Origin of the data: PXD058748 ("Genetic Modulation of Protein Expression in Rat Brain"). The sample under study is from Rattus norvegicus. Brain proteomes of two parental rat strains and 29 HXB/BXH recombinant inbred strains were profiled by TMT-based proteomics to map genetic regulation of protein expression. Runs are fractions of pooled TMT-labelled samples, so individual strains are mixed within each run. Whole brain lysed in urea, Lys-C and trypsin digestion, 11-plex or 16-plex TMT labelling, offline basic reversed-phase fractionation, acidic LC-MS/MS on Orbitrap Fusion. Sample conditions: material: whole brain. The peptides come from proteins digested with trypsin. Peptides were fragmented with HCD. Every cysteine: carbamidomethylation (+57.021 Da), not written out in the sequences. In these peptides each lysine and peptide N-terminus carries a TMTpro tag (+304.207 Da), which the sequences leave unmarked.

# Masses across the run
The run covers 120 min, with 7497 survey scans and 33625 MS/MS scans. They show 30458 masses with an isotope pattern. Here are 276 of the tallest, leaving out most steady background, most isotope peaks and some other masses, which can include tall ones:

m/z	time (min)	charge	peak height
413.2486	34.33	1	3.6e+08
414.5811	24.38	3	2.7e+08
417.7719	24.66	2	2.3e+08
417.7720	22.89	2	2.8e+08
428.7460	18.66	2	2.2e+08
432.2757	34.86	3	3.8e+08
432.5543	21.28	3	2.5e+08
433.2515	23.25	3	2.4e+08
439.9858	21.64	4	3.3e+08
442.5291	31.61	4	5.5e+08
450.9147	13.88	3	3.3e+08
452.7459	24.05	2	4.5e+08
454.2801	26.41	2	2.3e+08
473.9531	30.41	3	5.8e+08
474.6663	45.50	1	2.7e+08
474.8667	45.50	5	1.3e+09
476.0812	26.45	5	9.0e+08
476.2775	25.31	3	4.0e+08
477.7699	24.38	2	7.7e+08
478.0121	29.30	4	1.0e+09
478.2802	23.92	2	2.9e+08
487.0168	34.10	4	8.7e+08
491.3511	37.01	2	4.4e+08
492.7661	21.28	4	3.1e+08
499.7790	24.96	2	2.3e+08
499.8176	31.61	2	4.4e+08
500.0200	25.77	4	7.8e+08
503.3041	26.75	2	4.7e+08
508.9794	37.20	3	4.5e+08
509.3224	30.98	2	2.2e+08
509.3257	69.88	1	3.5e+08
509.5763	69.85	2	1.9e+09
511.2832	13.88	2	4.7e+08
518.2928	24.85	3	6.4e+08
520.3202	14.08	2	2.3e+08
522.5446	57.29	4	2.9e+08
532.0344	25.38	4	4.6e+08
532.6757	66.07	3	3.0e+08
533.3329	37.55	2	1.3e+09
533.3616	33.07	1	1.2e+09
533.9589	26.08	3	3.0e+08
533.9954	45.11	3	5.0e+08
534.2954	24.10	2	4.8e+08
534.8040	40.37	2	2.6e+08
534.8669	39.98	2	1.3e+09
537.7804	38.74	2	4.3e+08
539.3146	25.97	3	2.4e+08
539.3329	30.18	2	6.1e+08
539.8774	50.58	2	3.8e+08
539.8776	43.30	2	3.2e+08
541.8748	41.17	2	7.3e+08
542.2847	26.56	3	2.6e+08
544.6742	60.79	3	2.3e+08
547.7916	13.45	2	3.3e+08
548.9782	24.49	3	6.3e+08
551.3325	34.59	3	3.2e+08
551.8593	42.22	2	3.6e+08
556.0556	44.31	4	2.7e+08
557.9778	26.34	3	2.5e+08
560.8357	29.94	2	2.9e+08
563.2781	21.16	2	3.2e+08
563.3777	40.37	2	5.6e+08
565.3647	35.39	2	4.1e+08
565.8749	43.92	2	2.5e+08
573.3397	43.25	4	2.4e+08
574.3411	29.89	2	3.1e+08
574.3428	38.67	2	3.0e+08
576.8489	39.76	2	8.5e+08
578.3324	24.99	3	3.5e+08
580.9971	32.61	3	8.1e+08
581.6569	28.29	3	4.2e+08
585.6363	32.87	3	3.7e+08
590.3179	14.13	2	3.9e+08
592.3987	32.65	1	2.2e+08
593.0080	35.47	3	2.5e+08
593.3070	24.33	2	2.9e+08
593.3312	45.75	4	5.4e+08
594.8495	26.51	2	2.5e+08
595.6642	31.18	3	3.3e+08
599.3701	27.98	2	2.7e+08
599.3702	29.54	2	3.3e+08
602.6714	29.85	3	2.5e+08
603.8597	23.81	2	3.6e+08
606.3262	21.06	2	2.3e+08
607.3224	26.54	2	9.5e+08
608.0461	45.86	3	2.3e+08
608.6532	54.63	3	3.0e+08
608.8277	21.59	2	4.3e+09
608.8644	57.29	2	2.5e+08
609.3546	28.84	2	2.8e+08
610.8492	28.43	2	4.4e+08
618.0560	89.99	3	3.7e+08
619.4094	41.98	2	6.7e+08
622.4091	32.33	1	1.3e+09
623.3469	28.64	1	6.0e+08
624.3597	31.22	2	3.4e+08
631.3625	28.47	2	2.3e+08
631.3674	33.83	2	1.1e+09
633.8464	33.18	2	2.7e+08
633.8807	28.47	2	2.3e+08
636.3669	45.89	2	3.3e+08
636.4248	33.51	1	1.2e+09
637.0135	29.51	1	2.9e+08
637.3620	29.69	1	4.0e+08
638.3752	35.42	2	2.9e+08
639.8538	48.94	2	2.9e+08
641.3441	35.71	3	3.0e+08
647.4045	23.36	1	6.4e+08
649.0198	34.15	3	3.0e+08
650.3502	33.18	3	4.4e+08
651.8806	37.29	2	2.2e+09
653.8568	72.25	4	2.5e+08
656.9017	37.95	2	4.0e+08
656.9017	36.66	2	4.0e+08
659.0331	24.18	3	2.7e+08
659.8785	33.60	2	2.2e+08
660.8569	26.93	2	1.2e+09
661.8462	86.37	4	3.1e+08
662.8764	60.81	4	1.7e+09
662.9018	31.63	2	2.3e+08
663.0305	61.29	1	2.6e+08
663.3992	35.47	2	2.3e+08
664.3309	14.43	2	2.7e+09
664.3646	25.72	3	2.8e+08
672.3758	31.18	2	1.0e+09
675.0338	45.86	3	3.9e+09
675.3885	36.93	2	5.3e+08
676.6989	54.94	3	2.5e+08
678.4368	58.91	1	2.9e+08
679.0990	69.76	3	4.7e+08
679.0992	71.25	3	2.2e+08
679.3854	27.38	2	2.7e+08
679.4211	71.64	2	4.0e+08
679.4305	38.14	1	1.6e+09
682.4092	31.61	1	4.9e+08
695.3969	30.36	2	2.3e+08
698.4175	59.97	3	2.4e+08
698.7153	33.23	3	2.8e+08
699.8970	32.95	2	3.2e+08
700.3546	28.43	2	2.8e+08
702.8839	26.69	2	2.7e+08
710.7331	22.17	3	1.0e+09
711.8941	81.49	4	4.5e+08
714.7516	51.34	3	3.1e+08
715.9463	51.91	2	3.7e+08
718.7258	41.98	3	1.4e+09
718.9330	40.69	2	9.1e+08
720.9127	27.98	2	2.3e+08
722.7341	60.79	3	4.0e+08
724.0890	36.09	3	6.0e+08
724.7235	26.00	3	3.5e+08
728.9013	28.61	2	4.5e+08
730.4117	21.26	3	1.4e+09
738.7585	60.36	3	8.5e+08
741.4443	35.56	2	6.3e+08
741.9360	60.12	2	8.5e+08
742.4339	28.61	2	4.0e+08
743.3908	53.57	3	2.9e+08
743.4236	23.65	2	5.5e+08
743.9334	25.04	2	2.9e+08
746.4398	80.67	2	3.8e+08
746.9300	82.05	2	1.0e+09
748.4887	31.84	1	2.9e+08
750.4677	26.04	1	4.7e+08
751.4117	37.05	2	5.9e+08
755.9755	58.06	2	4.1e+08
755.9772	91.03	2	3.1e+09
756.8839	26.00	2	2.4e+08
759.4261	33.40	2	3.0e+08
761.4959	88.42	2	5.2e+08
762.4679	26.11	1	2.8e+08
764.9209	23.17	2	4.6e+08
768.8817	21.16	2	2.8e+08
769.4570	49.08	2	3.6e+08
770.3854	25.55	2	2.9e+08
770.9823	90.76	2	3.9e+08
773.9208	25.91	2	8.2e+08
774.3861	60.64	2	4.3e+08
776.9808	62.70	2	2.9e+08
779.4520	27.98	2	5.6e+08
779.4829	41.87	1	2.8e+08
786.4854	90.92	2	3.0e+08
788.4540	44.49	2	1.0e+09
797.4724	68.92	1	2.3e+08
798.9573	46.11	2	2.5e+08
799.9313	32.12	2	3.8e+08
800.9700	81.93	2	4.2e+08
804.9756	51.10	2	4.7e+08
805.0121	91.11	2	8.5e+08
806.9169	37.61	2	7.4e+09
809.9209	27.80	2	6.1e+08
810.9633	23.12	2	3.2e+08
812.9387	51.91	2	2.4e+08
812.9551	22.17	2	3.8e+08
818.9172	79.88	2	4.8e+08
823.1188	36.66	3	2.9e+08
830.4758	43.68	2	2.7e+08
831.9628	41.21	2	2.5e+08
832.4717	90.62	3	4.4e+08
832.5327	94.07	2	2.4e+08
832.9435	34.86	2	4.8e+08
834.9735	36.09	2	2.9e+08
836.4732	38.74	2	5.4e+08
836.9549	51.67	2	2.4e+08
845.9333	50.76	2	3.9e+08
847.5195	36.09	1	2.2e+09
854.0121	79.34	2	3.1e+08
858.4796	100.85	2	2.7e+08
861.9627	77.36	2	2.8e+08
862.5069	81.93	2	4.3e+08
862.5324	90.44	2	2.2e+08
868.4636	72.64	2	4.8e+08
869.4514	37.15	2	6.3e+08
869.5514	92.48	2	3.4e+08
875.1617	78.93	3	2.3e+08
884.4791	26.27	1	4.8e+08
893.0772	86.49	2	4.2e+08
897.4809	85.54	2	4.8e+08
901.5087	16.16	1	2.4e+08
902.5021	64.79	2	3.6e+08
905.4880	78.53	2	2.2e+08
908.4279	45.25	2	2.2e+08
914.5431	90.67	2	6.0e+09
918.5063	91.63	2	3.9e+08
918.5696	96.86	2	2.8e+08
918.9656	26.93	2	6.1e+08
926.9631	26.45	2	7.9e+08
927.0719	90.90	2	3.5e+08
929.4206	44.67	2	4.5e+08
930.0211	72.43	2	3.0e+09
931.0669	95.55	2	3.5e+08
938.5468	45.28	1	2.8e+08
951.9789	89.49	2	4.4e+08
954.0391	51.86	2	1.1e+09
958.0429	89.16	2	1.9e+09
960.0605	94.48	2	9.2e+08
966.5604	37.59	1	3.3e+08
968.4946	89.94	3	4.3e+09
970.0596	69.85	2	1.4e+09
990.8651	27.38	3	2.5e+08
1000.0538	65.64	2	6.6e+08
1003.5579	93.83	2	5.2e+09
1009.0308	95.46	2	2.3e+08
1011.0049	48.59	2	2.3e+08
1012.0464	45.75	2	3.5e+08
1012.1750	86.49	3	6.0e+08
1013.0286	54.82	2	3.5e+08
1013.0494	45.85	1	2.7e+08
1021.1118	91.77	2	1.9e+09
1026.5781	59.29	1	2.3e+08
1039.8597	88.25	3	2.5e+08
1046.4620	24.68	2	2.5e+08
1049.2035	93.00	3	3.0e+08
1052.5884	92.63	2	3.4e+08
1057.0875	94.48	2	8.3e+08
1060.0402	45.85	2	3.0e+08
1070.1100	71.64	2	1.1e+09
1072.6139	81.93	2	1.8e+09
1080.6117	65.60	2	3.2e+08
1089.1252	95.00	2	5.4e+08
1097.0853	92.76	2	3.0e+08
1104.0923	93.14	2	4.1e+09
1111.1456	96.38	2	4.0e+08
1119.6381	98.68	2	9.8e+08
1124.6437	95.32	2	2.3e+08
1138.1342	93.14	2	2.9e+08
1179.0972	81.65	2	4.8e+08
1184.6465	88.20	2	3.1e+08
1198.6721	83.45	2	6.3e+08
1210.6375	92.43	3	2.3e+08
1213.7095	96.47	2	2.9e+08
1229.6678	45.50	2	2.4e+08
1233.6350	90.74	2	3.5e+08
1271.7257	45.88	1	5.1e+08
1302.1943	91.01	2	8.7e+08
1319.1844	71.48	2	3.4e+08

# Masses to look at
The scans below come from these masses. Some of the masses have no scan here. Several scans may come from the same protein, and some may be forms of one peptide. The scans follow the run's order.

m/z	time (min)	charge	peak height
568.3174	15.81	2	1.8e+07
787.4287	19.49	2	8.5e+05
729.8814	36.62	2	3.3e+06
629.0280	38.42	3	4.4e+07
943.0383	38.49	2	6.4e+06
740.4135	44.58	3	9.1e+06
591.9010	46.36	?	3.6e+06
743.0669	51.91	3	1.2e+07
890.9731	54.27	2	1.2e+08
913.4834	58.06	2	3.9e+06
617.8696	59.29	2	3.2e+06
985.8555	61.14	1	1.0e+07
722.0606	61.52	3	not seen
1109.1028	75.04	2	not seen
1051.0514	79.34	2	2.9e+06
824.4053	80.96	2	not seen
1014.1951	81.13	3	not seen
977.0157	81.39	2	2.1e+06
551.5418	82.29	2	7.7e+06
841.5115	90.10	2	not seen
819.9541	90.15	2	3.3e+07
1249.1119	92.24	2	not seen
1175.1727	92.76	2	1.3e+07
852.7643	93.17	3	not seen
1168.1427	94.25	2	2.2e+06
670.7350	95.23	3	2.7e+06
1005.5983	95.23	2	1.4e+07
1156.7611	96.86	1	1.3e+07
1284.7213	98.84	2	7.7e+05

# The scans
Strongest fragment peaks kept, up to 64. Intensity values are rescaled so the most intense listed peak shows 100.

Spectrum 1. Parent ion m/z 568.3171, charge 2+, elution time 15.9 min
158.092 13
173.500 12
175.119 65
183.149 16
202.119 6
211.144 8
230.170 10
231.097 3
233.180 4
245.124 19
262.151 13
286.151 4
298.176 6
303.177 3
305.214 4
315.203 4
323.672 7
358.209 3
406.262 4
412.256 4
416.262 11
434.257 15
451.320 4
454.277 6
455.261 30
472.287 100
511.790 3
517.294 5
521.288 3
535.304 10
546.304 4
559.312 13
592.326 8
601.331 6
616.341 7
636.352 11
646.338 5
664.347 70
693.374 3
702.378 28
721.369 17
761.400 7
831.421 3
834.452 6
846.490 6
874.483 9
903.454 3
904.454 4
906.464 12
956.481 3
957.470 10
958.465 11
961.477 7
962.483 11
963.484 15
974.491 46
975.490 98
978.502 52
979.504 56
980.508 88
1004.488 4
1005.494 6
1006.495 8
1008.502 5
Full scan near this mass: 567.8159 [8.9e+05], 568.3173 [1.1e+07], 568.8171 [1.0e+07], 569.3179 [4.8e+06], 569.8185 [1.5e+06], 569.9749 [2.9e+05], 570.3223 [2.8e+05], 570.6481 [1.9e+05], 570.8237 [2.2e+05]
Assignments:
| m/z | ion |
|---|---|
| 175.119 | y1 +R |
| 262.151 | y2 +S |
| 472.287 | y4 +PI |
| 601.331 | y5 +E |
| 702.378 | y6 +T |
| 434.257 | b1 +E |
| 535.304 | b2 +T |
| 664.347 | b3 +E |
| 761.400 | b4 +P |
| 874.483 | b5 +I |
| 158.092 | y1-NH3 |
| 245.124 | y2-NH3 |
| 358.209 | y3-NH3 |
| 454.277 | y4-H2O |
| 455.261 | y4-NH3 |
| 517.294 | b2-H2O |
| 646.338 | b3-H2O |
| 406.262 | a1 |
| 636.352 | a3 |
| 846.490 | a5 |
| 559.312 | precursor-H2O++ |
| 183.149 | int(PI-CO) |
| 211.144 | int(PI) |
| 231.097 | int(TE) |
| 298.176 | int(PIS) |
| 305.214 | tag ion |
Peptide: ETEPISR - 99%
Source protein: Xaa-Pro aminopeptidase 1 (Xpnpep1, O54975)

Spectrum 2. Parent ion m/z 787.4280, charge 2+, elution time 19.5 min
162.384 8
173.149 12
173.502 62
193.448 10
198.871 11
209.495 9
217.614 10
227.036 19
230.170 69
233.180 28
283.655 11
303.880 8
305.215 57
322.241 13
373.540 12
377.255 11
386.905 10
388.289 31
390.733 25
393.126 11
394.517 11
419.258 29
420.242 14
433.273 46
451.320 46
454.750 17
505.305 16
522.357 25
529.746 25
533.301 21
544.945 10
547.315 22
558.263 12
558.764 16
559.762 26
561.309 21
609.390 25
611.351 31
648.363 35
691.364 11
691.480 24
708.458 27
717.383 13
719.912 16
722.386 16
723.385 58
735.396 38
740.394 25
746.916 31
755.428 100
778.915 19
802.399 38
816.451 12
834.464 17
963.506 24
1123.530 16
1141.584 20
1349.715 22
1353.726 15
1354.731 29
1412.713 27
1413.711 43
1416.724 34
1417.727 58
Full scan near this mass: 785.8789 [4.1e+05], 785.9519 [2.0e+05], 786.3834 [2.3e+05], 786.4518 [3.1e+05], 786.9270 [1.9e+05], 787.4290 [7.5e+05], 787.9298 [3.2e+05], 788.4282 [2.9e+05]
Assignments:
| m/z | ion |
|---|---|
| 451.320 | y1 +K |
| 611.351 | y2 +C |
| 740.394 | y3 +E |
| 1141.584 | y7 |
| 433.273 | b1 +Q |
| 547.315 | b2 +N |
| 648.363 | b3 +T |
| 735.396 | b4 +S |
| 834.464 | b5 +V |
| 963.506 | b6 +E |
| 1123.530 | b7 +C |
| 722.386 | y3-H2O |
| 454.750 | y5-H2O++ |
| 717.383 | b4-H2O |
| 816.451 | b5-H2O |
| 778.915 | precursor-NH3++ |
| 305.215 | tag ion |
Peptide: QNTSVECK - 99%
Source protein: S-phase cyclin A-associated protein in the ER (Scaper, A0ABK0M1U7)

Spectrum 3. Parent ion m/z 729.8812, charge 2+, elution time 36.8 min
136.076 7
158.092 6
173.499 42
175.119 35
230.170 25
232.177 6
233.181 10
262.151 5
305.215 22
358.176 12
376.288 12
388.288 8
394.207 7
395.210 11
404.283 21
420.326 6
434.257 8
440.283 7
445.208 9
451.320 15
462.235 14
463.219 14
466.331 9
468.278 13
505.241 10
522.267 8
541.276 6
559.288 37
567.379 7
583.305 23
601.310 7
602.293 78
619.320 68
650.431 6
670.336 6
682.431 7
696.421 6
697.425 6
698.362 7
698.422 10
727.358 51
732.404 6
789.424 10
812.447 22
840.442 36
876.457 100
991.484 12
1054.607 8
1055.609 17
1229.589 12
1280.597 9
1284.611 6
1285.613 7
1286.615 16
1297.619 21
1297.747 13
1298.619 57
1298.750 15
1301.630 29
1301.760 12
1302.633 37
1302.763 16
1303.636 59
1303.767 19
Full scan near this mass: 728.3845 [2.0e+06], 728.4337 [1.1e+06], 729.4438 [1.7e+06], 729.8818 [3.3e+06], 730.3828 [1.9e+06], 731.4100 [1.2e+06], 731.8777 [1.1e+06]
Assignments:
| m/z | ion |
|---|---|
| 175.119 | y1 +R |
| 262.151 | y2 +S |
| 522.267 | y4 +PY |
| 619.320 | y5 +P |
| 732.404 | y6 +I |
| 789.424 | y7 +G |
| 876.457 | y8 +S |
| 991.484 | y9 +D |
| 468.278 | b1 +Y |
| 583.305 | b2 +D |
| 670.336 | b3 +S |
| 727.358 | b4 +G |
| 840.442 | b5 +I |
| 158.092 | y1-NH3 |
| 505.241 | y4-NH3 |
| 601.310 | y5-H2O |
| 602.293 | y5-NH3 |
| 440.283 | a1 |
| 812.447 | a5 |
| 358.176 | int(PPY) |
| 445.208 | int(PPYS) |
| 136.076 | immonium Y |
| 305.215 | tag ion |
Peptide: YDSGIPPYSR - 99%
Source protein: Voltage-gated potassium channel subunit beta-2 (Kcnab2, P62483)

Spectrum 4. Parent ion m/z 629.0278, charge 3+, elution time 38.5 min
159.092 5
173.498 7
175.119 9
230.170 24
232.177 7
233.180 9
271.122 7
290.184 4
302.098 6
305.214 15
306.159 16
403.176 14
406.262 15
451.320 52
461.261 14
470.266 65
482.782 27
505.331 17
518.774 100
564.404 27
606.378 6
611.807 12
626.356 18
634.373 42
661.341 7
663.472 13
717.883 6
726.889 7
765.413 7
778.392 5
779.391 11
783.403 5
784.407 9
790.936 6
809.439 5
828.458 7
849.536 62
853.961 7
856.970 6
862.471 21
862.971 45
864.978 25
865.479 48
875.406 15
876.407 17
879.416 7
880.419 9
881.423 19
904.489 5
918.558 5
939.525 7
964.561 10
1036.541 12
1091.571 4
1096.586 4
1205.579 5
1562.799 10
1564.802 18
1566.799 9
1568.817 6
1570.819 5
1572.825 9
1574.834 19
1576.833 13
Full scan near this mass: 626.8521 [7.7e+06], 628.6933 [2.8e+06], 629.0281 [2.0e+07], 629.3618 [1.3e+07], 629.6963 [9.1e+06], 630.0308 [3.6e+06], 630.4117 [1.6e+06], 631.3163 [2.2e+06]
Assignments:
| m/z | ion |
|---|---|
| 451.320 | y1 +K |
| 564.404 | y2 +I |
| 663.472 | y3 +V |
| 849.536 | y5 +GE |
| 964.561 | y6 +D |
| 482.782 | y6++ |
| 626.356 | y8++ +MR |
| 406.262 | b1 +T |
| 505.331 | b2 +V |
| 634.373 | b3 +E |
| 765.413 | b4 +M |
| 461.261 | b5++ +R |
| 1036.541 | b6 +D |
| 518.774 | b6++ |
| 611.807 | b8++ +GE |
| 661.341 | b9++ +V |
| 717.883 | b10++ +I |
| 904.489 | b5-NH3 |
| 1205.579 | b8-NH3 |
| 606.378 | a3 |
| 302.098 | int(DGE) |
| 403.176 | int(MRD) |
| 305.214 | tag ion |
Peptide: TVEMRDGEVIK - 99%
Source protein: Glial fibrillary acidic protein (Gfap, P47819)

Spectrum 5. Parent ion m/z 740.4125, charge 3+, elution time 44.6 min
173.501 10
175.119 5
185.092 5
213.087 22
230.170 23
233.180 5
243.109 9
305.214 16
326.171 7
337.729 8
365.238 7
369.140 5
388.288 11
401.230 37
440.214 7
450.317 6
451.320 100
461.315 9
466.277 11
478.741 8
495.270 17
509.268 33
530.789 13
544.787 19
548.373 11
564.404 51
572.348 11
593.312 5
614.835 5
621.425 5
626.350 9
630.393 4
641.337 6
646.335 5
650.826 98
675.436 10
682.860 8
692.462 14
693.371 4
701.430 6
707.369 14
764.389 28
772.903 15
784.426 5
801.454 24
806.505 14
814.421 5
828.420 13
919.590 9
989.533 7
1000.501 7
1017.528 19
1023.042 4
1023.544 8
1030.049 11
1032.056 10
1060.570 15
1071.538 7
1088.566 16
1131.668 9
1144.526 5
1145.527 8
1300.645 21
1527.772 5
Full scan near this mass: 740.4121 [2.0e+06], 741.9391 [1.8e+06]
Assignments:
| m/z | ion |
|---|---|
| 451.320 | y1 +K |
| 564.404 | y2 +L |
| 692.462 | y3 +Q |
| 806.505 | y4 +N |
| 919.590 | y5 +L |
| 1131.668 | y7 +PD |
| 461.315 | b1 +R |
| 801.454 | b4 +QPD |
| 401.230 | b4++ |
| 1017.528 | b6 +SE |
| 509.268 | b6++ |
| 1088.566 | b7 +A |
| 544.787 | b7++ |
| 593.312 | b8++ +P |
| 1300.645 | b9 +D |
| 650.826 | b9++ |
| 707.369 | b10++ +L |
| 1527.772 | b11 +N |
| 764.389 | b11++ |
| 828.420 | b12++ +Q |
| 675.436 | y3-NH3 |
| 572.348 | b2-NH3 |
| 784.426 | b4-NH3 |
| 1000.501 | b6-NH3 |
| 1071.538 | b7-NH3 |
| 989.533 | a6 |
| 1060.570 | a7 |
| 185.092 | int(PD-CO) |
| 213.087 | int(PD) |
| 243.109 | int(NQ) |
| 326.171 | int(PDL) |
| 440.214 | int(PDLN) |
| 305.214 | tag ion |
Peptide: RQPDSEAPDLNQLK - 99%
Source protein: KIAA1671 homolog (Kiaa1671, A0A8I6AS67)

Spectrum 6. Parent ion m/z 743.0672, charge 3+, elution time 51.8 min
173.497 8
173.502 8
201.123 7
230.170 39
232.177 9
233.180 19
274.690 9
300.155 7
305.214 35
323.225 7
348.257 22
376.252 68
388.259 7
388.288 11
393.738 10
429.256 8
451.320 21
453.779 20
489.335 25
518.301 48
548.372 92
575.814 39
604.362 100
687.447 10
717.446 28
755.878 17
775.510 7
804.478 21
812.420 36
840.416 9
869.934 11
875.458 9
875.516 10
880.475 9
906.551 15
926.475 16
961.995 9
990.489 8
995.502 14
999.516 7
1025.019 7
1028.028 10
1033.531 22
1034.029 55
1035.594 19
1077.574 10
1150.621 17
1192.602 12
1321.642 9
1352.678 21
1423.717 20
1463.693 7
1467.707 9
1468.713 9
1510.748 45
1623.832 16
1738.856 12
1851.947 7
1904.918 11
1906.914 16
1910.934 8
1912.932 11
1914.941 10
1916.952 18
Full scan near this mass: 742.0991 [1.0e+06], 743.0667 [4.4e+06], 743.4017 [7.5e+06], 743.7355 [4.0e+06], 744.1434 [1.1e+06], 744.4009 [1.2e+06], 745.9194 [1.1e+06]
Assignments:
| m/z | ion |
|---|---|
| 451.320 | y1 +K |
| 548.372 | y2 +P |
| 274.690 | y2++ |
| 775.510 | y4 +AR |
| 388.259 | y4++ |
| 906.551 | y5 +M |
| 453.779 | y5++ |
| 1035.594 | y6 +E |
| 518.301 | y6++ |
| 1150.621 | y7 +D |
| 575.814 | y7++ |
| 1352.678 | y9 +SD |
| 1423.717 | y10 +A |
| 1510.748 | y11 +S |
| 755.878 | y11++ |
| 1623.832 | y12 +I |
| 812.420 | y12++ |
| 1738.856 | y13 +D |
| 869.934 | y13++ |
| 1851.947 | y14 +L |
| 926.475 | y14++ |
| 376.252 | b1 +A |
| 489.335 | b2 +L |
| 604.362 | b3 +D |
| 717.446 | b4 +I |
| 804.478 | b5 +S |
| 875.516 | b6 +A |
| 1077.574 | b8 +SD |
| 1192.602 | b9 +D |
| 1321.642 | b10 +E |
| 840.416 | b13++ +MAR |
| 687.447 | y3-NH3 |
| 348.257 | a1 |
| 201.123 | int(IS) |
| 305.214 | tag ion |
Peptide: ALDISASDDEMARPK - 99%
Source protein: Acylamino-acid-releasing enzyme (Apeh, P13676)

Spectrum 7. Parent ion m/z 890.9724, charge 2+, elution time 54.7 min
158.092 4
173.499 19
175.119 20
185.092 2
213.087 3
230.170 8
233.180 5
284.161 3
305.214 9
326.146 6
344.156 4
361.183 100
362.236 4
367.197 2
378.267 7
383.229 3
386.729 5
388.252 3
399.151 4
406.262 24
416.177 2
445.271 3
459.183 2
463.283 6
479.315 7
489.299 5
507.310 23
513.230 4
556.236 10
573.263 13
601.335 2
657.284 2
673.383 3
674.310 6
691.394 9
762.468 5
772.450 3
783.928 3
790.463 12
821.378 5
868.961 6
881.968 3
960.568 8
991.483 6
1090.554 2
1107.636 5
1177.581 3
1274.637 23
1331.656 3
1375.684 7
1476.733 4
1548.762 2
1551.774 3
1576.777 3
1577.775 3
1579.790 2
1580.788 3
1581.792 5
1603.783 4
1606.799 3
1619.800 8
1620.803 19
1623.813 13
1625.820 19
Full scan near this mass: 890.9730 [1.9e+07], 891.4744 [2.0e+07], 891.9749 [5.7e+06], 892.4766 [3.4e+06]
Assignments:
| m/z | ion |
|---|---|
| 175.119 | y1 +R |
| 361.183 | y3 +GE |
| 573.263 | y5 +PD |
| 674.310 | y6 +T |
| 821.378 | y7 +F |
| 991.483 | y9 +VA |
| 1090.554 | y10 +V |
| 1177.581 | y11 +S |
| 1274.637 | y12 +P |
| 1375.684 | y13 +T |
| 406.262 | b1 +T |
| 507.310 | b2 +T |
| 691.394 | b4 +PS |
| 790.463 | b5 +V |
| 960.568 | b7 +VA |
| 1107.636 | b8 +F |
| 158.092 | y1-NH3 |
| 344.156 | y3-NH3 |
| 459.183 | y4-NH3 |
| 556.236 | y5-NH3 |
| 657.284 | y6-NH3 |
| 489.299 | b2-H2O |
| 673.383 | b4-H2O |
| 772.450 | b5-H2O |
| 378.267 | a1 |
| 479.315 | a2 |
| 762.468 | a5 |
| 881.968 | precursor-H2O++ |
| 185.092 | int(PS) |
| 213.087 | int(PD) |
| 284.161 | int(PSV) |
| 383.229 | int(PSVV) |
| 399.151 | int(PDGE) |
| 601.335 | int(PSVVAF) |
| 305.214 | tag ion |
Peptide: TTPSVVAFTPDGER - 99%
Source protein: Stress-70 protein, mitochondrial (Hspa9, P48721)

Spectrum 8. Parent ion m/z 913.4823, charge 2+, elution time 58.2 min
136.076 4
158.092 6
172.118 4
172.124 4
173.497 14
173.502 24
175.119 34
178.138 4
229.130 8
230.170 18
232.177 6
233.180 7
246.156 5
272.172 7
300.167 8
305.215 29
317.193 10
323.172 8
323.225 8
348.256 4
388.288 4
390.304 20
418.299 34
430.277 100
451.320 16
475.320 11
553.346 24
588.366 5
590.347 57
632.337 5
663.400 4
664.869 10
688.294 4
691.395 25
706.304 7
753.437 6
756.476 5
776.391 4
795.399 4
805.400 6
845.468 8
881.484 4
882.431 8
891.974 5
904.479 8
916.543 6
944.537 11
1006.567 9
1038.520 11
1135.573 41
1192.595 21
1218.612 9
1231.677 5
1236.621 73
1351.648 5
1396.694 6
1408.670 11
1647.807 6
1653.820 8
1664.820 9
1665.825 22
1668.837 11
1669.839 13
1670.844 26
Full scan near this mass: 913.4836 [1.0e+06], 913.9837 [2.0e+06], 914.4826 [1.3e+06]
Assignments:
| m/z | ion |
|---|---|
| 175.119 | y1 +R |
| 246.156 | y2 +A |
| 317.193 | y3 +A |
| 430.277 | y4 +I |
| 632.337 | y6 +SD |
| 795.399 | y7 +Y |
| 882.431 | y8 +S |
| 1038.520 | y10 +GV |
| 1135.573 | y11 +P |
| 1236.621 | y12 +T |
| 1351.648 | y13 +D |
| 1408.670 | y14 +G |
| 418.299 | b1 +L |
| 475.320 | b2 +G |
| 590.347 | b3 +D |
| 691.395 | b4 +T |
| 845.468 | b6 +PG |
| 944.537 | b7 +V |
| 1396.694 | b11 |
| 158.092 | y1-NH3 |
| 229.130 | y2-NH3 |
| 300.167 | y3-NH3 |
| 1218.612 | y12-H2O |
| 390.304 | a1 |
| 663.400 | a4 |
| 916.543 | a7 |
| 904.479 | precursor-H2O++ |
| 136.076 | immonium Y |
| 305.215 | tag ion |
Peptide: LGDTPGVSYSDIAAR - 99%
Source protein: Vacuolar protein sorting-associated protein 16 homolog (Vps16, A6HQ90)

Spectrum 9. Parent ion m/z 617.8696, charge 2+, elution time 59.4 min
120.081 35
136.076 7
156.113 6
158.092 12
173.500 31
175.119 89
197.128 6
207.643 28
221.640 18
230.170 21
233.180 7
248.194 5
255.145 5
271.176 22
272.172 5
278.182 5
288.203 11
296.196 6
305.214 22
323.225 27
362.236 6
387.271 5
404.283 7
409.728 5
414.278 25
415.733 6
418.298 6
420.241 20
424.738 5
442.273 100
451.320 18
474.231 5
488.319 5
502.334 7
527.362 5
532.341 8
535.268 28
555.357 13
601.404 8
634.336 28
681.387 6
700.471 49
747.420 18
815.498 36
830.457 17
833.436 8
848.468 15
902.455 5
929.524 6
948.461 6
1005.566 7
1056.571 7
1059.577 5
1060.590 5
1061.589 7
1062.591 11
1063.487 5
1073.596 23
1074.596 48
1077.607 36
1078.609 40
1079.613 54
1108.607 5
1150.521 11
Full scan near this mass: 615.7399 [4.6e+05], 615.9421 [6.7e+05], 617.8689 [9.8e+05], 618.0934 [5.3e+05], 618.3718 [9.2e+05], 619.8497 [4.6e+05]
Assignments:
| m/z | ion |
|---|---|
| 175.119 | y1 +R |
| 288.203 | y2 +I |
| 387.271 | y3 +V |
| 488.319 | y4 +T |
| 601.404 | y5 +L |
| 700.471 | y6 +V |
| 815.498 | y7 +D |
| 420.241 | b1 +D |
| 535.268 | b2 +D |
| 634.336 | b3 +V |
| 747.420 | b4 +L |
| 848.468 | b5 +T |
| 158.092 | y1-NH3 |
| 271.176 | y2-NH3 |
| 830.457 | b5-H2O |
| 929.524 | b6-H2O |
| 305.214 | tag ion |
Peptide: DDVLTVIR - 99%
Source protein: E3 ubiquitin-protein ligase SH3RF1 (Sh3rf1, Q71F54)

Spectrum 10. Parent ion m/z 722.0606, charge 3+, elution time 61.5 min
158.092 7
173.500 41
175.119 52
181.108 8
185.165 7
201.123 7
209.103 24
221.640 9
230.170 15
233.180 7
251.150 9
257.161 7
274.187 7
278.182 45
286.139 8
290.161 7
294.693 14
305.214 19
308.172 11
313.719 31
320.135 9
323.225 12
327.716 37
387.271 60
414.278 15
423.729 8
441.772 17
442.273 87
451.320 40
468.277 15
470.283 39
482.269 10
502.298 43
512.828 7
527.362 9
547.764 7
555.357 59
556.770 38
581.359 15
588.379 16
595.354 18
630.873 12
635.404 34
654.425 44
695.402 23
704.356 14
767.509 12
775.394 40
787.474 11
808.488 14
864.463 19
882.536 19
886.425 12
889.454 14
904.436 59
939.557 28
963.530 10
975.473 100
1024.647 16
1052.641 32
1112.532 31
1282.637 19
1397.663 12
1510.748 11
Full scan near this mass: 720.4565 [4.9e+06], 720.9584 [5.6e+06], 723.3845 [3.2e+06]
Assignments:
| m/z | ion |
|---|---|
| 175.119 | y1 +R |
| 274.187 | y2 +V |
| 387.271 | y3 +L |
| 502.298 | y4 +D |
| 704.356 | y6 +SD |
| 775.394 | y7 +A |
| 904.436 | y8 +E |
| 975.473 | y9 +A |
| 1112.532 | y10 +H |
| 556.770 | y10++ |
| 1282.637 | y12 +GL |
| 1397.663 | y13 +D |
| 1510.748 | y14 +I |
| 442.273 | b1 +H |
| 221.640 | b1++ |
| 555.357 | b2 +L |
| 278.182 | b2++ |
| 654.425 | b3 +V |
| 327.716 | b3++ |
| 767.509 | b4 +I |
| 882.536 | b5 +D |
| 441.772 | b5++ |
| 939.557 | b6 +G |
| 470.283 | b6++ |
| 1052.641 | b7 +L |
| 595.354 | b8++ +H |
| 630.873 | b9++ +A |
| 889.454 | b14++ |
| 158.092 | y1-NH3 |
| 257.161 | y2-NH3 |
| 886.425 | y8-H2O |
| 547.764 | y10-H2O++ |
| 414.278 | a1 |
| 527.362 | a2 |
| 1024.647 | a7 |
| 181.108 | int(HA-CO) |
| 209.103 | int(HA) |
| 251.150 | int(LH) |
| 286.139 | int(IDG) |
| 308.172 | int(GLH) |
| 305.214 | tag ion |
Peptide: HLVIDGLHAEASDDLVR - 99%
Source protein: Mitochondrial intermediate peptidase (Mipep, Q01992)

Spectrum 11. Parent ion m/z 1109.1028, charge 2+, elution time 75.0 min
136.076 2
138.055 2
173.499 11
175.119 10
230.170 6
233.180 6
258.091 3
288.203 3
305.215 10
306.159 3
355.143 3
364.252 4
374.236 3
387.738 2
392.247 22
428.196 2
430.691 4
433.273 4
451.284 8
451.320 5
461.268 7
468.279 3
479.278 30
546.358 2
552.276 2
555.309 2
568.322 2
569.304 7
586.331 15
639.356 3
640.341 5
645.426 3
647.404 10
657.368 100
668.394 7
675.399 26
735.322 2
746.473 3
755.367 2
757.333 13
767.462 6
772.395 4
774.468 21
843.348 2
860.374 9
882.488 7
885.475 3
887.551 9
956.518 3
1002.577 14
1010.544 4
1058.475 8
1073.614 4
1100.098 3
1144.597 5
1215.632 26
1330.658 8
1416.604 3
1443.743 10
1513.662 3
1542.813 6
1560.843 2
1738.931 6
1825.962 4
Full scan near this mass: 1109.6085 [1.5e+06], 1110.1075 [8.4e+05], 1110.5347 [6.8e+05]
Assignments:
| m/z | ion |
|---|---|
| 175.119 | y1 +R |
| 288.203 | y2 +L |
| 586.331 | y5 +PSN |
| 657.368 | y6 +A |
| 772.395 | y7 +D |
| 885.475 | y8 +I |
| 956.518 | y9 +A |
| 1144.597 | y11 +ST |
| 1215.632 | y12 +A |
| 1330.658 | y13 +D |
| 1443.743 | y14 +I |
| 1542.813 | y15 +V |
| 1738.931 | y17 +PV |
| 1825.962 | y18 +S |
| 392.247 | b1 +S |
| 479.278 | b2 +S |
| 675.399 | b4 +PV |
| 774.468 | b5 +V |
| 887.551 | b6 +I |
| 1002.577 | b7 +D |
| 1073.614 | b8 +A |
| 1560.843 | b13 |
| 568.322 | y5-H2O |
| 569.304 | y5-NH3 |
| 639.356 | y6-H2O |
| 640.341 | y6-NH3 |
| 755.367 | y7-NH3 |
| 461.268 | b2-H2O |
| 364.252 | a1 |
| 451.284 | a2 |
| 647.404 | a4 |
| 746.473 | a5 |
| 1100.098 | precursor-H2O++ |
| 305.215 | tag ion |
Peptide: SSPVVIDASTAIDAPSNLR - 99%
Source protein: Fibronectin (Fn1, P04937)

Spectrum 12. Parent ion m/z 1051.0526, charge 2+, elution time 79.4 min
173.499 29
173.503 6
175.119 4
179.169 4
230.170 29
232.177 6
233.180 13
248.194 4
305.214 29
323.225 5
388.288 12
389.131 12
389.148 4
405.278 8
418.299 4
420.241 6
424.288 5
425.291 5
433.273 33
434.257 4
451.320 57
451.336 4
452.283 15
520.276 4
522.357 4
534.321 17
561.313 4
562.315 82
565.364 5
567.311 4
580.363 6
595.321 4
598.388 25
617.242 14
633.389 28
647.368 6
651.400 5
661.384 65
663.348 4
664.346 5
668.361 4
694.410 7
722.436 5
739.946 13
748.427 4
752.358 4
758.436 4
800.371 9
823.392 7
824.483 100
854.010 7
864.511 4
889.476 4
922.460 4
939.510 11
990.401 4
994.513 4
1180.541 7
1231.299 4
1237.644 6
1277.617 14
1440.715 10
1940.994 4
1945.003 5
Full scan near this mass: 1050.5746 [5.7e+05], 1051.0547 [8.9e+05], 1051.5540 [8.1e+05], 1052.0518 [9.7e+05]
Assignments:
| m/z | ion |
|---|---|
| 451.320 | y1 +K |
| 598.388 | y2 +F |
| 824.483 | y4 +PE |
| 939.510 | y5 +D |
| 1440.715 | y9 |
| 433.273 | b1 +Q |
| 562.315 | b2 +E |
| 661.384 | b3 +V |
| 758.436 | b4 +P |
| 889.476 | b5 +M |
| 1277.617 | b8 +CID |
| 405.278 | a1 |
| 534.321 | a2 |
| 633.389 | a3 |
| 389.131 | int(PMC) |
| 389.148 | int(CID) |
| 617.242 | int(PMCID) |
| 305.214 | tag ion |
Peptide: QEVPMCIDPEFK - 99%
Source protein: Constitutive coactivator of peroxisome proliferator-activated receptor gamma (Fam120b, A0A0G2K8J8)
Likely also present: FLEEGNLEAAAAEK [z=2] - b2 565.364, y2 580.363, y3 651.400, b3 694.410, y4 722.436, y6 864.511, b6 994.513

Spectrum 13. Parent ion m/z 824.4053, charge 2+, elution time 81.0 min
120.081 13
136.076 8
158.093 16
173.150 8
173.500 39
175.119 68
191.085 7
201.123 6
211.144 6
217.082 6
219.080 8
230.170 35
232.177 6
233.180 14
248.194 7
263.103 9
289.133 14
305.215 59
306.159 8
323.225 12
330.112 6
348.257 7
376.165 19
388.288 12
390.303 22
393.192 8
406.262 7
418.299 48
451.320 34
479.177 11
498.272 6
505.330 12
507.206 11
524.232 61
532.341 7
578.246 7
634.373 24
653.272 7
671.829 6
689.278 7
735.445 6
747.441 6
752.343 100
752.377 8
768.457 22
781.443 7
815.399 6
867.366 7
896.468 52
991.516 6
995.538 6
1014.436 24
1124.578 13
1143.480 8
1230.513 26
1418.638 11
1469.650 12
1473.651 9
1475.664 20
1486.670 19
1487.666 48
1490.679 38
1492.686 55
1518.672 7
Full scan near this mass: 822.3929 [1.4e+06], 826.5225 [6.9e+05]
Assignments:
| m/z | ion |
|---|---|
| 175.119 | y1 +R |
| 306.159 | y2 +M |
| 393.192 | y3 +S |
| 524.232 | y4 +M |
| 653.272 | y5 +E |
| 752.343 | y6 +V |
| 867.366 | y7 +D |
| 1014.436 | y8 +F |
| 1143.480 | y9 +E |
| 1230.513 | y10 +S |
| 418.299 | b1 +L |
| 505.330 | b2 +S |
| 634.373 | b3 +E |
| 781.443 | b4 +F |
| 896.468 | b5 +D |
| 995.538 | b6 +V |
| 1124.578 | b7 +E |
| 158.093 | y1-NH3 |
| 289.133 | y2-NH3 |
| 376.165 | y3-NH3 |
| 507.206 | y4-NH3 |
| 390.303 | a1 |
| 815.399 | precursor-H2O++ |
| 191.085 | int(MS-CO) |
| 217.082 | int(SE) |
| 219.080 | int(MS) |
| 263.103 | int(FD) |
| 479.177 | int(SEFD) |
| 120.081 | immonium F |
| 305.215 | tag ion |
Peptide: LSEFDVEMSMR - 99%
Source protein: Thimet oligopeptidase (Thop1, P24155)

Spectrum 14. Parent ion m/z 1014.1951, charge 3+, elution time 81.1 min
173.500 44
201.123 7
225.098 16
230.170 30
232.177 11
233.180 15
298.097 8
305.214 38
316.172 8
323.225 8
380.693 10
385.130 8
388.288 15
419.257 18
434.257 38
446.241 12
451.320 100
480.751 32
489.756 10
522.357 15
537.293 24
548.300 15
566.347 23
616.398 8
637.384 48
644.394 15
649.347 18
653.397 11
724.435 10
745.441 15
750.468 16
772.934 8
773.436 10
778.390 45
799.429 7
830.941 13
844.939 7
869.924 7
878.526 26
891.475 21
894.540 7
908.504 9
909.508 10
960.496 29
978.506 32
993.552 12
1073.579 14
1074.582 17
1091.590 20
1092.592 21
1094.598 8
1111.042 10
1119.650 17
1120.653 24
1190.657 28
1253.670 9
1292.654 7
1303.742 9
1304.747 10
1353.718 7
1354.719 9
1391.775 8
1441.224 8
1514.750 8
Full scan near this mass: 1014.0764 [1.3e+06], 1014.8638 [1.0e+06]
Assignments:
| m/z | ion |
|---|---|
| 451.320 | y1 +K |
| 566.347 | y2 +D |
| 637.384 | y3 +A |
| 750.468 | y4 +I |
| 878.526 | y6 +GA |
| 993.552 | y7 +D |
| 1094.598 | y8 +T |
| 1353.718 | y11 +TGT |
| 419.257 | b1 +N |
| 548.300 | b2 +E |
| 649.347 | b3 +T |
| 778.390 | b4 +E |
| 891.475 | b5 +L |
| 978.506 | b6 +S |
| 1091.590 | b7 +L |
| 1190.657 | b8 +V |
| 1303.742 | b9 +L |
| 960.496 | b6-H2O |
| 1073.579 | b7-H2O |
| 201.123 | int(LS) |
| 225.098 | int(SH) |
| 298.097 | int(HC) |
| 385.130 | int(SHC) |
| 305.214 | tag ion |
| 1074.582 | b7-H2O iso1 |
| 1092.592 | b7 iso1 |
| 1304.747 | b9 iso1 |
| 1354.719 | y11 iso1 |
Peptide: NETELSLVLSHCTGTTDGAIADK - 99%
Source protein: Vacuolar protein sorting-associated protein 16 homolog (Vps16, A6HQ90)

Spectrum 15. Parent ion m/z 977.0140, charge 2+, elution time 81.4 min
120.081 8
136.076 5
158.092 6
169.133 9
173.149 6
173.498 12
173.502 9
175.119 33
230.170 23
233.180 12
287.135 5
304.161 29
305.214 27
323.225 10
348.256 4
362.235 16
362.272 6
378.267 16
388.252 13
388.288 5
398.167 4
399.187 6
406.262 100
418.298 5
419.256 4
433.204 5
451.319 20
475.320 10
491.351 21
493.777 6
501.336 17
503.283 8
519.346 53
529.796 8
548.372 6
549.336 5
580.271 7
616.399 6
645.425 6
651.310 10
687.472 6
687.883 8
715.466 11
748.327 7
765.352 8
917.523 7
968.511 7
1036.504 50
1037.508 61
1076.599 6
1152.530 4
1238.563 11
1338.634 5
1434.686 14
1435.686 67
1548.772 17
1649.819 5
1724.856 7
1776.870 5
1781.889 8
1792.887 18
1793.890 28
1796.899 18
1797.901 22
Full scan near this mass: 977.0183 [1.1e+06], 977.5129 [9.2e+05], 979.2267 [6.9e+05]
Assignments:
| m/z | ion |
|---|---|
| 175.119 | y1 +R |
| 304.161 | y2 +E |
| 433.204 | y3 +E |
| 580.271 | y4 +F |
| 651.310 | y5 +A |
| 765.352 | y6 +N |
| 1036.504 | y9 +SAL |
| 1238.563 | y11 +SD |
| 1434.686 | y13 +PV |
| 406.262 | b1 +T |
| 519.346 | b2 +L |
| 616.399 | b3 +P |
| 715.466 | b4 +V |
| 917.523 | b6 +SD |
| 158.092 | y1-NH3 |
| 287.135 | y2-NH3 |
| 748.327 | y6-NH3 |
| 501.336 | b2-H2O |
| 378.267 | a1 |
| 491.351 | a2 |
| 687.472 | a4 |
| 968.511 | precursor-NH3++ |
| 399.187 | int(PVSD) |
| 120.081 | immonium F |
| 305.214 | tag ion |
| 1037.508 | y9 iso1 |
Peptide: TLPVSDSALNAFEER - 99%
Source protein: Complement C8 gamma chain (C8g, A0A8I5ZP72)

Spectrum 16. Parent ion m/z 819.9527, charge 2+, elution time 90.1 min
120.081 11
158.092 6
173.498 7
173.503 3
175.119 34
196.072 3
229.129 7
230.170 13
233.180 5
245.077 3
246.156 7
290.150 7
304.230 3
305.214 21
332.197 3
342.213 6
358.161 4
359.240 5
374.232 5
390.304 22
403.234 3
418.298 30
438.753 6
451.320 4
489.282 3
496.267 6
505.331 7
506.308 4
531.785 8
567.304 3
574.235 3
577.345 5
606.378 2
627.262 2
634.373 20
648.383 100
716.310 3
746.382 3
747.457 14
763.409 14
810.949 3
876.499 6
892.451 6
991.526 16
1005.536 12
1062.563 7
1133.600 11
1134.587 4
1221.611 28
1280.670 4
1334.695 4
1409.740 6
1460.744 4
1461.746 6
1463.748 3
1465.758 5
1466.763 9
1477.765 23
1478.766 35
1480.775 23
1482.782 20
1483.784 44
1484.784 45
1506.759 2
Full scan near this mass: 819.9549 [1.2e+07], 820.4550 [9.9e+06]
Assignments:
| m/z | ion |
|---|---|
| 175.119 | y1 +R |
| 246.156 | y2 +A |
| 359.240 | y3 +L |
| 506.308 | y4 +F |
| 577.345 | y5 +A |
| 648.383 | y6 +A |
| 763.409 | y7 +D |
| 892.451 | y8 +E |
| 1005.536 | y9 +I |
| 1134.587 | y10 +E |
| 1221.611 | y11 +S |
| 418.298 | b1 +I |
| 505.331 | b2 +S |
| 634.373 | b3 +E |
| 747.457 | b4 +I |
| 876.499 | b5 +E |
| 991.526 | b6 +D |
| 1062.563 | b7 +A |
| 1133.600 | b8 +A |
| 1280.670 | b9 +F |
| 158.092 | y1-NH3 |
| 229.129 | y2-NH3 |
| 342.213 | y3-NH3 |
| 489.282 | y4-NH3 |
| 746.382 | y7-NH3 |
| 390.304 | a1 |
| 606.378 | a3 |
| 810.949 | precursor-H2O++ |
| 245.077 | int(ED) |
| 290.150 | int(AAF) |
| 332.197 | int(AFL) |
| 358.161 | int(IED) |
| 403.234 | int(AAFL) |
| 120.081 | immonium F |
| 305.214 | tag ion |
Peptide: ISEIEDAAFLAR - 99%
Source protein: Erlin-2 (Erlin2, B5DEH2)

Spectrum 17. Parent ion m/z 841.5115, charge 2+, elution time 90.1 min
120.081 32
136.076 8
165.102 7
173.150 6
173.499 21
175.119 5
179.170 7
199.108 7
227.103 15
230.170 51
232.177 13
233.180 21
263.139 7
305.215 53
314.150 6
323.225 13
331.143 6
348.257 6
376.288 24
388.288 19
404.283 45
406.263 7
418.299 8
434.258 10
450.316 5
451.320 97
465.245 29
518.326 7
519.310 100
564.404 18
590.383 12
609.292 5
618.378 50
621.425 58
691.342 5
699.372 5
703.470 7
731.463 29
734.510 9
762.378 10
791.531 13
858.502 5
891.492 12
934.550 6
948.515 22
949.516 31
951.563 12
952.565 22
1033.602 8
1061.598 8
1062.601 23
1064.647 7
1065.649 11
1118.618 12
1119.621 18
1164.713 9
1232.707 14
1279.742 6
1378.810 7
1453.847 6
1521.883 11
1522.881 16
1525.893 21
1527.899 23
Assignments:
| m/z | ion |
|---|---|
| 451.320 | y1 +K |
| 564.404 | y2 +I |
| 621.425 | y3 +G |
| 734.510 | y4 +I |
| 791.531 | y5 +G |
| 951.563 | y6 +C |
| 1064.647 | y7 +L |
| 404.283 | b1 +V |
| 519.310 | b2 +D |
| 618.378 | b3 +V |
| 731.463 | b4 +L |
| 891.492 | b5 +C |
| 948.515 | b6 +G |
| 1061.598 | b7 +I |
| 1118.618 | b8 +G |
| 376.288 | a1 |
| 590.383 | a3 |
| 703.470 | a4 |
| 1033.602 | a7 |
| 331.143 | int(LCG) |
| 305.215 | tag ion |
Peptide: VDVLCGIGIK - 99%
Source protein: HECT and RLD domain containing E3 ubiquitin protein ligase family member 1 (Herc1, A0A0G2JTT6)

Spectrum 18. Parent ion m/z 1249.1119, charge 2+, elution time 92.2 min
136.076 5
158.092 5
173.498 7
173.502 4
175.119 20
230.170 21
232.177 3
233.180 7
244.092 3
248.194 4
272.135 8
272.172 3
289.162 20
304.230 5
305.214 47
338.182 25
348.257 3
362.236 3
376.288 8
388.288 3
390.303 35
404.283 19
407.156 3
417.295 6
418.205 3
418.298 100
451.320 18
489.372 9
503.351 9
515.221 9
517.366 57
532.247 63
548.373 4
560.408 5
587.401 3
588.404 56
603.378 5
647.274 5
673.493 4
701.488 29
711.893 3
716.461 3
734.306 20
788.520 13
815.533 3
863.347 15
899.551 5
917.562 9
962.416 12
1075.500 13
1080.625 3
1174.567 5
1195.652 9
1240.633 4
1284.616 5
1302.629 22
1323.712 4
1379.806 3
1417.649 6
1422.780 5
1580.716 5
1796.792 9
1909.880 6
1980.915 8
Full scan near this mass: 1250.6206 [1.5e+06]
Assignments:
| m/z | ion |
|---|---|
| 175.119 | y1 +R |
| 338.182 | y2 +Y |
| 404.283 | b1 +V |
| 503.351 | b2 +V |
| 158.092 | y1-NH3 |
| 376.288 | a1 |
| 136.076 | immonium Y |
| 305.214 | tag ion |
Peptide: VVYTCDEGYQLLGEIDYR - 60%
Source protein: Complement factor H (Cfh, Q91YB6), if the peptide is right

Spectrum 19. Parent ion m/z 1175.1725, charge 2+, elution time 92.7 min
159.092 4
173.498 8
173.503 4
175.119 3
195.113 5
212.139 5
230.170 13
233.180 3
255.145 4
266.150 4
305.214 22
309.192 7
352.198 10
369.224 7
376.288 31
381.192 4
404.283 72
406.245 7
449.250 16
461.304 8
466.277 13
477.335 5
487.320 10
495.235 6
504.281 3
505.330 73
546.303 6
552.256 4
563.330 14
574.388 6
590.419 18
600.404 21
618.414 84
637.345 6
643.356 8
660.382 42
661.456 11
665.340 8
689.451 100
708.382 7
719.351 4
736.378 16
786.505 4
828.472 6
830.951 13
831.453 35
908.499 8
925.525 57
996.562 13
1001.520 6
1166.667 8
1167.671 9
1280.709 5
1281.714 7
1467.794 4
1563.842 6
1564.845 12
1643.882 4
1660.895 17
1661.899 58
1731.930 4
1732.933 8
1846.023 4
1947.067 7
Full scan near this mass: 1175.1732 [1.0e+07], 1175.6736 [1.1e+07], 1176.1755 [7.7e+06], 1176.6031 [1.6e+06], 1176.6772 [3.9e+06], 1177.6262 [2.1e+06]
Assignments:
| m/z | ion |
|---|---|
| 175.119 | y1 +R |
| 369.224 | y3 +PP |
| 466.277 | y4 +P |
| 563.330 | y5 +P |
| 660.382 | y6 +P |
| 828.472 | y8 +PA |
| 925.525 | y9 +P |
| 996.562 | y10 +A |
| 1166.667 | y12 +GL |
| 1280.709 | y13 +N |
| 1563.842 | y15 +PW |
| 1660.895 | y16 +P |
| 830.951 | y16++ |
| 1731.930 | y17 +A |
| 404.283 | b1 +V |
| 505.330 | b2 +T |
| 618.414 | b3 +L |
| 689.451 | b4 +A |
| 786.505 | b5 +P |
| 255.145 | y2-NH3 |
| 352.198 | y3-NH3 |
| 449.250 | y4-NH3 |
| 546.303 | y5-NH3 |
| 643.356 | y6-NH3 |
| 908.499 | y9-NH3 |
| 1643.882 | y16-NH3 |
| 487.320 | b2-H2O |
| 600.404 | b3-H2O |
| 376.288 | a1 |
| 477.335 | a2 |
| 590.419 | a3 |
| 661.456 | a4 |
| 195.113 | int(PP) |
| 266.150 | int(APP) |
| 381.192 | int(PPW) |
| 495.235 | int(PPWN) |
| 552.256 | int(PPWNG) |
| 665.340 | int(PPWNGL) |
| 159.092 | immonium W |
| 305.214 | tag ion |
| 1167.671 | y12 iso1 |
| 1281.714 | y13 iso1 |
Peptide: VTLAPPWNGLAPPAPPPPPR - 99%
Source protein: Isoform 4 of Ras/Rap GTPase-activating protein SynGAP (Syngap1, Q9QUH6-4) (or a close relative)

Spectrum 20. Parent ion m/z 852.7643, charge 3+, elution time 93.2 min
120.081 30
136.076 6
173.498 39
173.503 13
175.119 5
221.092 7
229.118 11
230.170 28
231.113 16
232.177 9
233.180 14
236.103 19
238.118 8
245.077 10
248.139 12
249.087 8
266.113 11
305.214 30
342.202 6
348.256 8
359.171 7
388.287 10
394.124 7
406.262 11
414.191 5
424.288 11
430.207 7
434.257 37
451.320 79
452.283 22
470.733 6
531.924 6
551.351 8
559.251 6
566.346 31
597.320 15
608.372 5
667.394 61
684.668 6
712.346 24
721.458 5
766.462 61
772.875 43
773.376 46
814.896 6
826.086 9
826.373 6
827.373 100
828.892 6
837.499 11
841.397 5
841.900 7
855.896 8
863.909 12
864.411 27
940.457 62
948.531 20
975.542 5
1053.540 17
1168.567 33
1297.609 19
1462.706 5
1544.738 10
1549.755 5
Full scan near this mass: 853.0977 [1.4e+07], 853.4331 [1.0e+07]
Assignments:
| m/z | ion |
|---|---|
| 451.320 | y1 +K |
| 566.346 | y2 +D |
| 667.394 | y3 +T |
| 766.462 | y4 +V |
| 837.499 | y5 +A |
| 434.257 | b1 +E |
| 597.320 | b2 +Y |
| 712.346 | b3 +D |
| 827.373 | b4 +D |
| 940.457 | b5 +L |
| 1053.540 | b6 +L |
| 1168.567 | b7 +D |
| 1297.609 | b8 +E |
| 948.531 | y6-NH3 |
| 406.262 | a1 |
| 229.118 | int(DL) |
| 245.077 | int(DE) |
| 342.202 | int(DLL) |
| 394.124 | int(YDD) |
| 120.081 | immonium F |
| 136.076 | immonium Y |
| 305.214 | tag ion |
Peptide: EYDDLLDEFM[+15.9949]QAVTDK - 90%
Source protein: Malic enzyme (Me3, A0A0G2K4C6)

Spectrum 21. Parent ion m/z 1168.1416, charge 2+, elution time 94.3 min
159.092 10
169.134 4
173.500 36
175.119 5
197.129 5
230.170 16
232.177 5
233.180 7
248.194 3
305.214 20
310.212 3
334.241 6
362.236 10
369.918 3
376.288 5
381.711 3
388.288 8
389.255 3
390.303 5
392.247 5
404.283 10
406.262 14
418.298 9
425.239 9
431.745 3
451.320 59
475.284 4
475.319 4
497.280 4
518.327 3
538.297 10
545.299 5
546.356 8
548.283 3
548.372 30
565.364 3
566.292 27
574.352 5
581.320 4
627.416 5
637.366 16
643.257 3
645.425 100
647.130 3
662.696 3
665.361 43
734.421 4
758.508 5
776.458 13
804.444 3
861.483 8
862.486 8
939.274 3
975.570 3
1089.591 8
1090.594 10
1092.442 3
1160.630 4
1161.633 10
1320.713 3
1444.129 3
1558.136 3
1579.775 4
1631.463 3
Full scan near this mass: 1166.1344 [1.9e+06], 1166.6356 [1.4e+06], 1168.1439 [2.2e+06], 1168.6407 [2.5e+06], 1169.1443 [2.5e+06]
Assignments:
| m/z | ion |
|---|---|
| 451.320 | y1 +K |
| 548.372 | y2 +P |
| 645.425 | y3 +P |
| 758.508 | y4 +L |
| 406.262 | b1 +T |
| 566.292 | b2 +C |
| 665.361 | b3 +V |
| 861.483 | b5 +PV |
| 1089.591 | b7 +LD |
| 1160.630 | b8 +A |
| 627.416 | y3-H2O |
| 548.283 | b2-H2O |
| 538.297 | a2 |
| 637.366 | a3 |
| 169.134 | int(VP-CO) |
| 197.129 | int(VP) |
| 310.212 | int(PVL) |
| 425.239 | int(PVLD) |
| 159.092 | immonium W |
| 305.214 | tag ion |
| 862.486 | b5 iso1 |
| 1090.594 | b7 iso1 |
Peptide: TCVPVLDAWACLPPK - 99%
Source protein: Elongator complex protein 1 (Elp1, Q8VHU4)

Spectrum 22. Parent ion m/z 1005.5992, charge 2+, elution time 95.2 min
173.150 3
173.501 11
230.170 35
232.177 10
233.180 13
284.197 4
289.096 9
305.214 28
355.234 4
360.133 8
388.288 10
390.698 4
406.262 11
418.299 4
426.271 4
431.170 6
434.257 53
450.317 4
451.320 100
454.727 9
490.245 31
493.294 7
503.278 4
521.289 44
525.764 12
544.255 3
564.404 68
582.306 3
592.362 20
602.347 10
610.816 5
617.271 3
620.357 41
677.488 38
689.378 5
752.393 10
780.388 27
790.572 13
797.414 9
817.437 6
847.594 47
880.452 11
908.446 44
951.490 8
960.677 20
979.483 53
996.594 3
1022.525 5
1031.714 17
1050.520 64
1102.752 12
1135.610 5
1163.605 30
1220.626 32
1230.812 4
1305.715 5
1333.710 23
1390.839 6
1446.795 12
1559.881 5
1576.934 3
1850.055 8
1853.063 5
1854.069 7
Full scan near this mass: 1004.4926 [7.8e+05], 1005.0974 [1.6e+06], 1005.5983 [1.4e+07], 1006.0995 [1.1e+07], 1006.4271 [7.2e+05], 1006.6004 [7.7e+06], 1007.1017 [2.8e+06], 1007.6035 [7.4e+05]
Assignments:
| m/z | ion |
|---|---|
| 451.320 | y1 +K |
| 564.404 | y2 +L |
| 677.488 | y3 +I |
| 790.572 | y4 +L |
| 847.594 | y5 +G |
| 960.677 | y6 +L |
| 1031.714 | y7 +A |
| 1102.752 | y8 +A |
| 1230.812 | y9 +Q |
| 1390.839 | y10 +C |
| 1576.934 | y12 +SV |
| 434.257 | b1 +E |
| 521.289 | b2 +S |
| 620.357 | b3 +V |
| 780.388 | b4 +C |
| 908.446 | b5 +Q |
| 979.483 | b6 +A |
| 1050.520 | b7 +A |
| 1163.605 | b8 +L |
| 1220.626 | b9 +G |
| 1333.710 | b10 +L |
| 1446.795 | b11 +I |
| 1559.881 | b12 +L |
| 503.278 | b2-H2O |
| 602.347 | b3-H2O |
| 406.262 | a1 |
| 493.294 | a2 |
| 592.362 | a3 |
| 752.393 | a4 |
| 880.452 | a5 |
| 951.490 | a6 |
| 1022.525 | a7 |
| 1135.610 | a8 |
| 1305.715 | a10 |
| 996.594 | precursor-H2O++ |
| 284.197 | int(LGL) |
| 289.096 | int(CQ) |
| 355.234 | int(ALGL) |
| 360.133 | int(CQA) |
| 431.170 | int(CQAA) |
| 305.214 | tag ion |
Peptide: ESVCQAALGLILK - 99%
Source protein: Methylcrotonoyl-CoA carboxylase subunit alpha, mitochondrial (Mccc1, Q5I0C3)

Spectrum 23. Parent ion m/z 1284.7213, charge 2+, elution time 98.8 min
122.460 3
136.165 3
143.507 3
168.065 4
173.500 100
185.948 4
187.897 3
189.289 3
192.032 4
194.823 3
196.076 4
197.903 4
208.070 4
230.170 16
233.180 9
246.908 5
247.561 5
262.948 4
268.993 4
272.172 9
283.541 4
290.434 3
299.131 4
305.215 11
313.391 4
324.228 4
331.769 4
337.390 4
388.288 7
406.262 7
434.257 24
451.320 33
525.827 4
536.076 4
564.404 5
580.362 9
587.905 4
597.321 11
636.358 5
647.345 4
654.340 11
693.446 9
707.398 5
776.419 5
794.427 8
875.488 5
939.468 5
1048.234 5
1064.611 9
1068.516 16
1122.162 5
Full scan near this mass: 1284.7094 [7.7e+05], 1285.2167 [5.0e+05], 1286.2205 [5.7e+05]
Assignments:
| m/z | ion |
|---|---|
| 451.320 | y1 +K |
| 580.362 | y2 +E |
| 693.446 | y3 +I |
| 1064.611 | y6 +LEE |
| 434.257 | b1 +E |
| 597.321 | b2 +Y |
| 654.340 | b3 +G |
| 939.468 | b6 +PST |
| 1068.516 | b7 +E |
| 406.262 | a1 |
| 324.228 | int(PLL) |
| 305.215 | tag ion |
Peptide: EYGPSTEPLLLLEEIEK - 99%
Source protein: NEDD4-binding protein 1 (N4bp1, D3ZT79)

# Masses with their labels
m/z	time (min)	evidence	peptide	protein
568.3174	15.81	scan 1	ETEPISR	Xpnpep1
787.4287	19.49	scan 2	QNTSVECK	Scaper
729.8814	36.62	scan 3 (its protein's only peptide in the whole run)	YDSGIPPYSR	Kcnab2 (rests on one peptide)
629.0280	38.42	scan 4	TVEMRDGEVIK	Gfap
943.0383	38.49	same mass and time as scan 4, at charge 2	TVEMRDGEVIK	Gfap
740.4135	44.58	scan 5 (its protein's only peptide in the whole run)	RQPDSEAPDLNQLK	KIAA1671 homolog (A0A8I6AS67) (rests on one peptide)
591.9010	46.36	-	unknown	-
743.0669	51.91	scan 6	ALDISASDDEMARPK	Apeh
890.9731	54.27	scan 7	TTPSVVAFTPDGER	Hspa9
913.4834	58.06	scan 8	LGDTPGVSYSDIAAR	Vps16
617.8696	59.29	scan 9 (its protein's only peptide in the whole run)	DDVLTVIR	Sh3rf1 (rests on one peptide)
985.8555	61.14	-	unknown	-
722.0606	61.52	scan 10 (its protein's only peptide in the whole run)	HLVIDGLHAEASDDLVR	Mipep (rests on one peptide)
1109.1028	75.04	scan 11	SSPVVIDASTAIDAPSNLR	Fn1
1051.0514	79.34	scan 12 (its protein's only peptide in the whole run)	QEVPMCIDPEFK	Fam120b (rests on one peptide)
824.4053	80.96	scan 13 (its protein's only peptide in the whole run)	LSEFDVEMSMR	Thop1 (rests on one peptide)
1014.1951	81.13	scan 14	NETELSLVLSHCTGTTDGAIADK	Vps16
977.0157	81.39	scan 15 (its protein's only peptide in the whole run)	TLPVSDSALNAFEER	C8g (rests on one peptide)
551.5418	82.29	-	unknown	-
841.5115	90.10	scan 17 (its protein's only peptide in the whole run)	VDVLCGIGIK	Herc1 (rests on one peptide)
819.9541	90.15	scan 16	ISEIEDAAFLAR	Erlin2
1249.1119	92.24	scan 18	VVYTCDEGYQLLGEIDYR (uncertain)	Cfh, if the peptide is right
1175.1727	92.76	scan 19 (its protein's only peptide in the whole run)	VTLAPPWNGLAPPAPPPPPR	Syngap1 (or a close relative) (rests on one peptide)
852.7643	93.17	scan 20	EYDDLLDEFM[+15.9949]QAVTDK	Me3
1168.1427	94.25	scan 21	TCVPVLDAWACLPPK	Elp1
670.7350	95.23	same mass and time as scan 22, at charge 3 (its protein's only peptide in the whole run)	ESVCQAALGLILK	Mccc1 (rests on one peptide)
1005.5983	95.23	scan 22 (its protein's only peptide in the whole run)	ESVCQAALGLILK	Mccc1 (rests on one peptide)
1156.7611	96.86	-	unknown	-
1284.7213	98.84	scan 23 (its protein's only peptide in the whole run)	EYGPSTEPLLLLEEIEK	N4bp1 (rests on one peptide)

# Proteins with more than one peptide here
- Scans 8 and 14: 2 peptides of Vacuolar protein sorting-associated protein 16 homolog (Vps16, A6HQ90). These scans cover residues 511-525 and 806-828 of its 839 residues.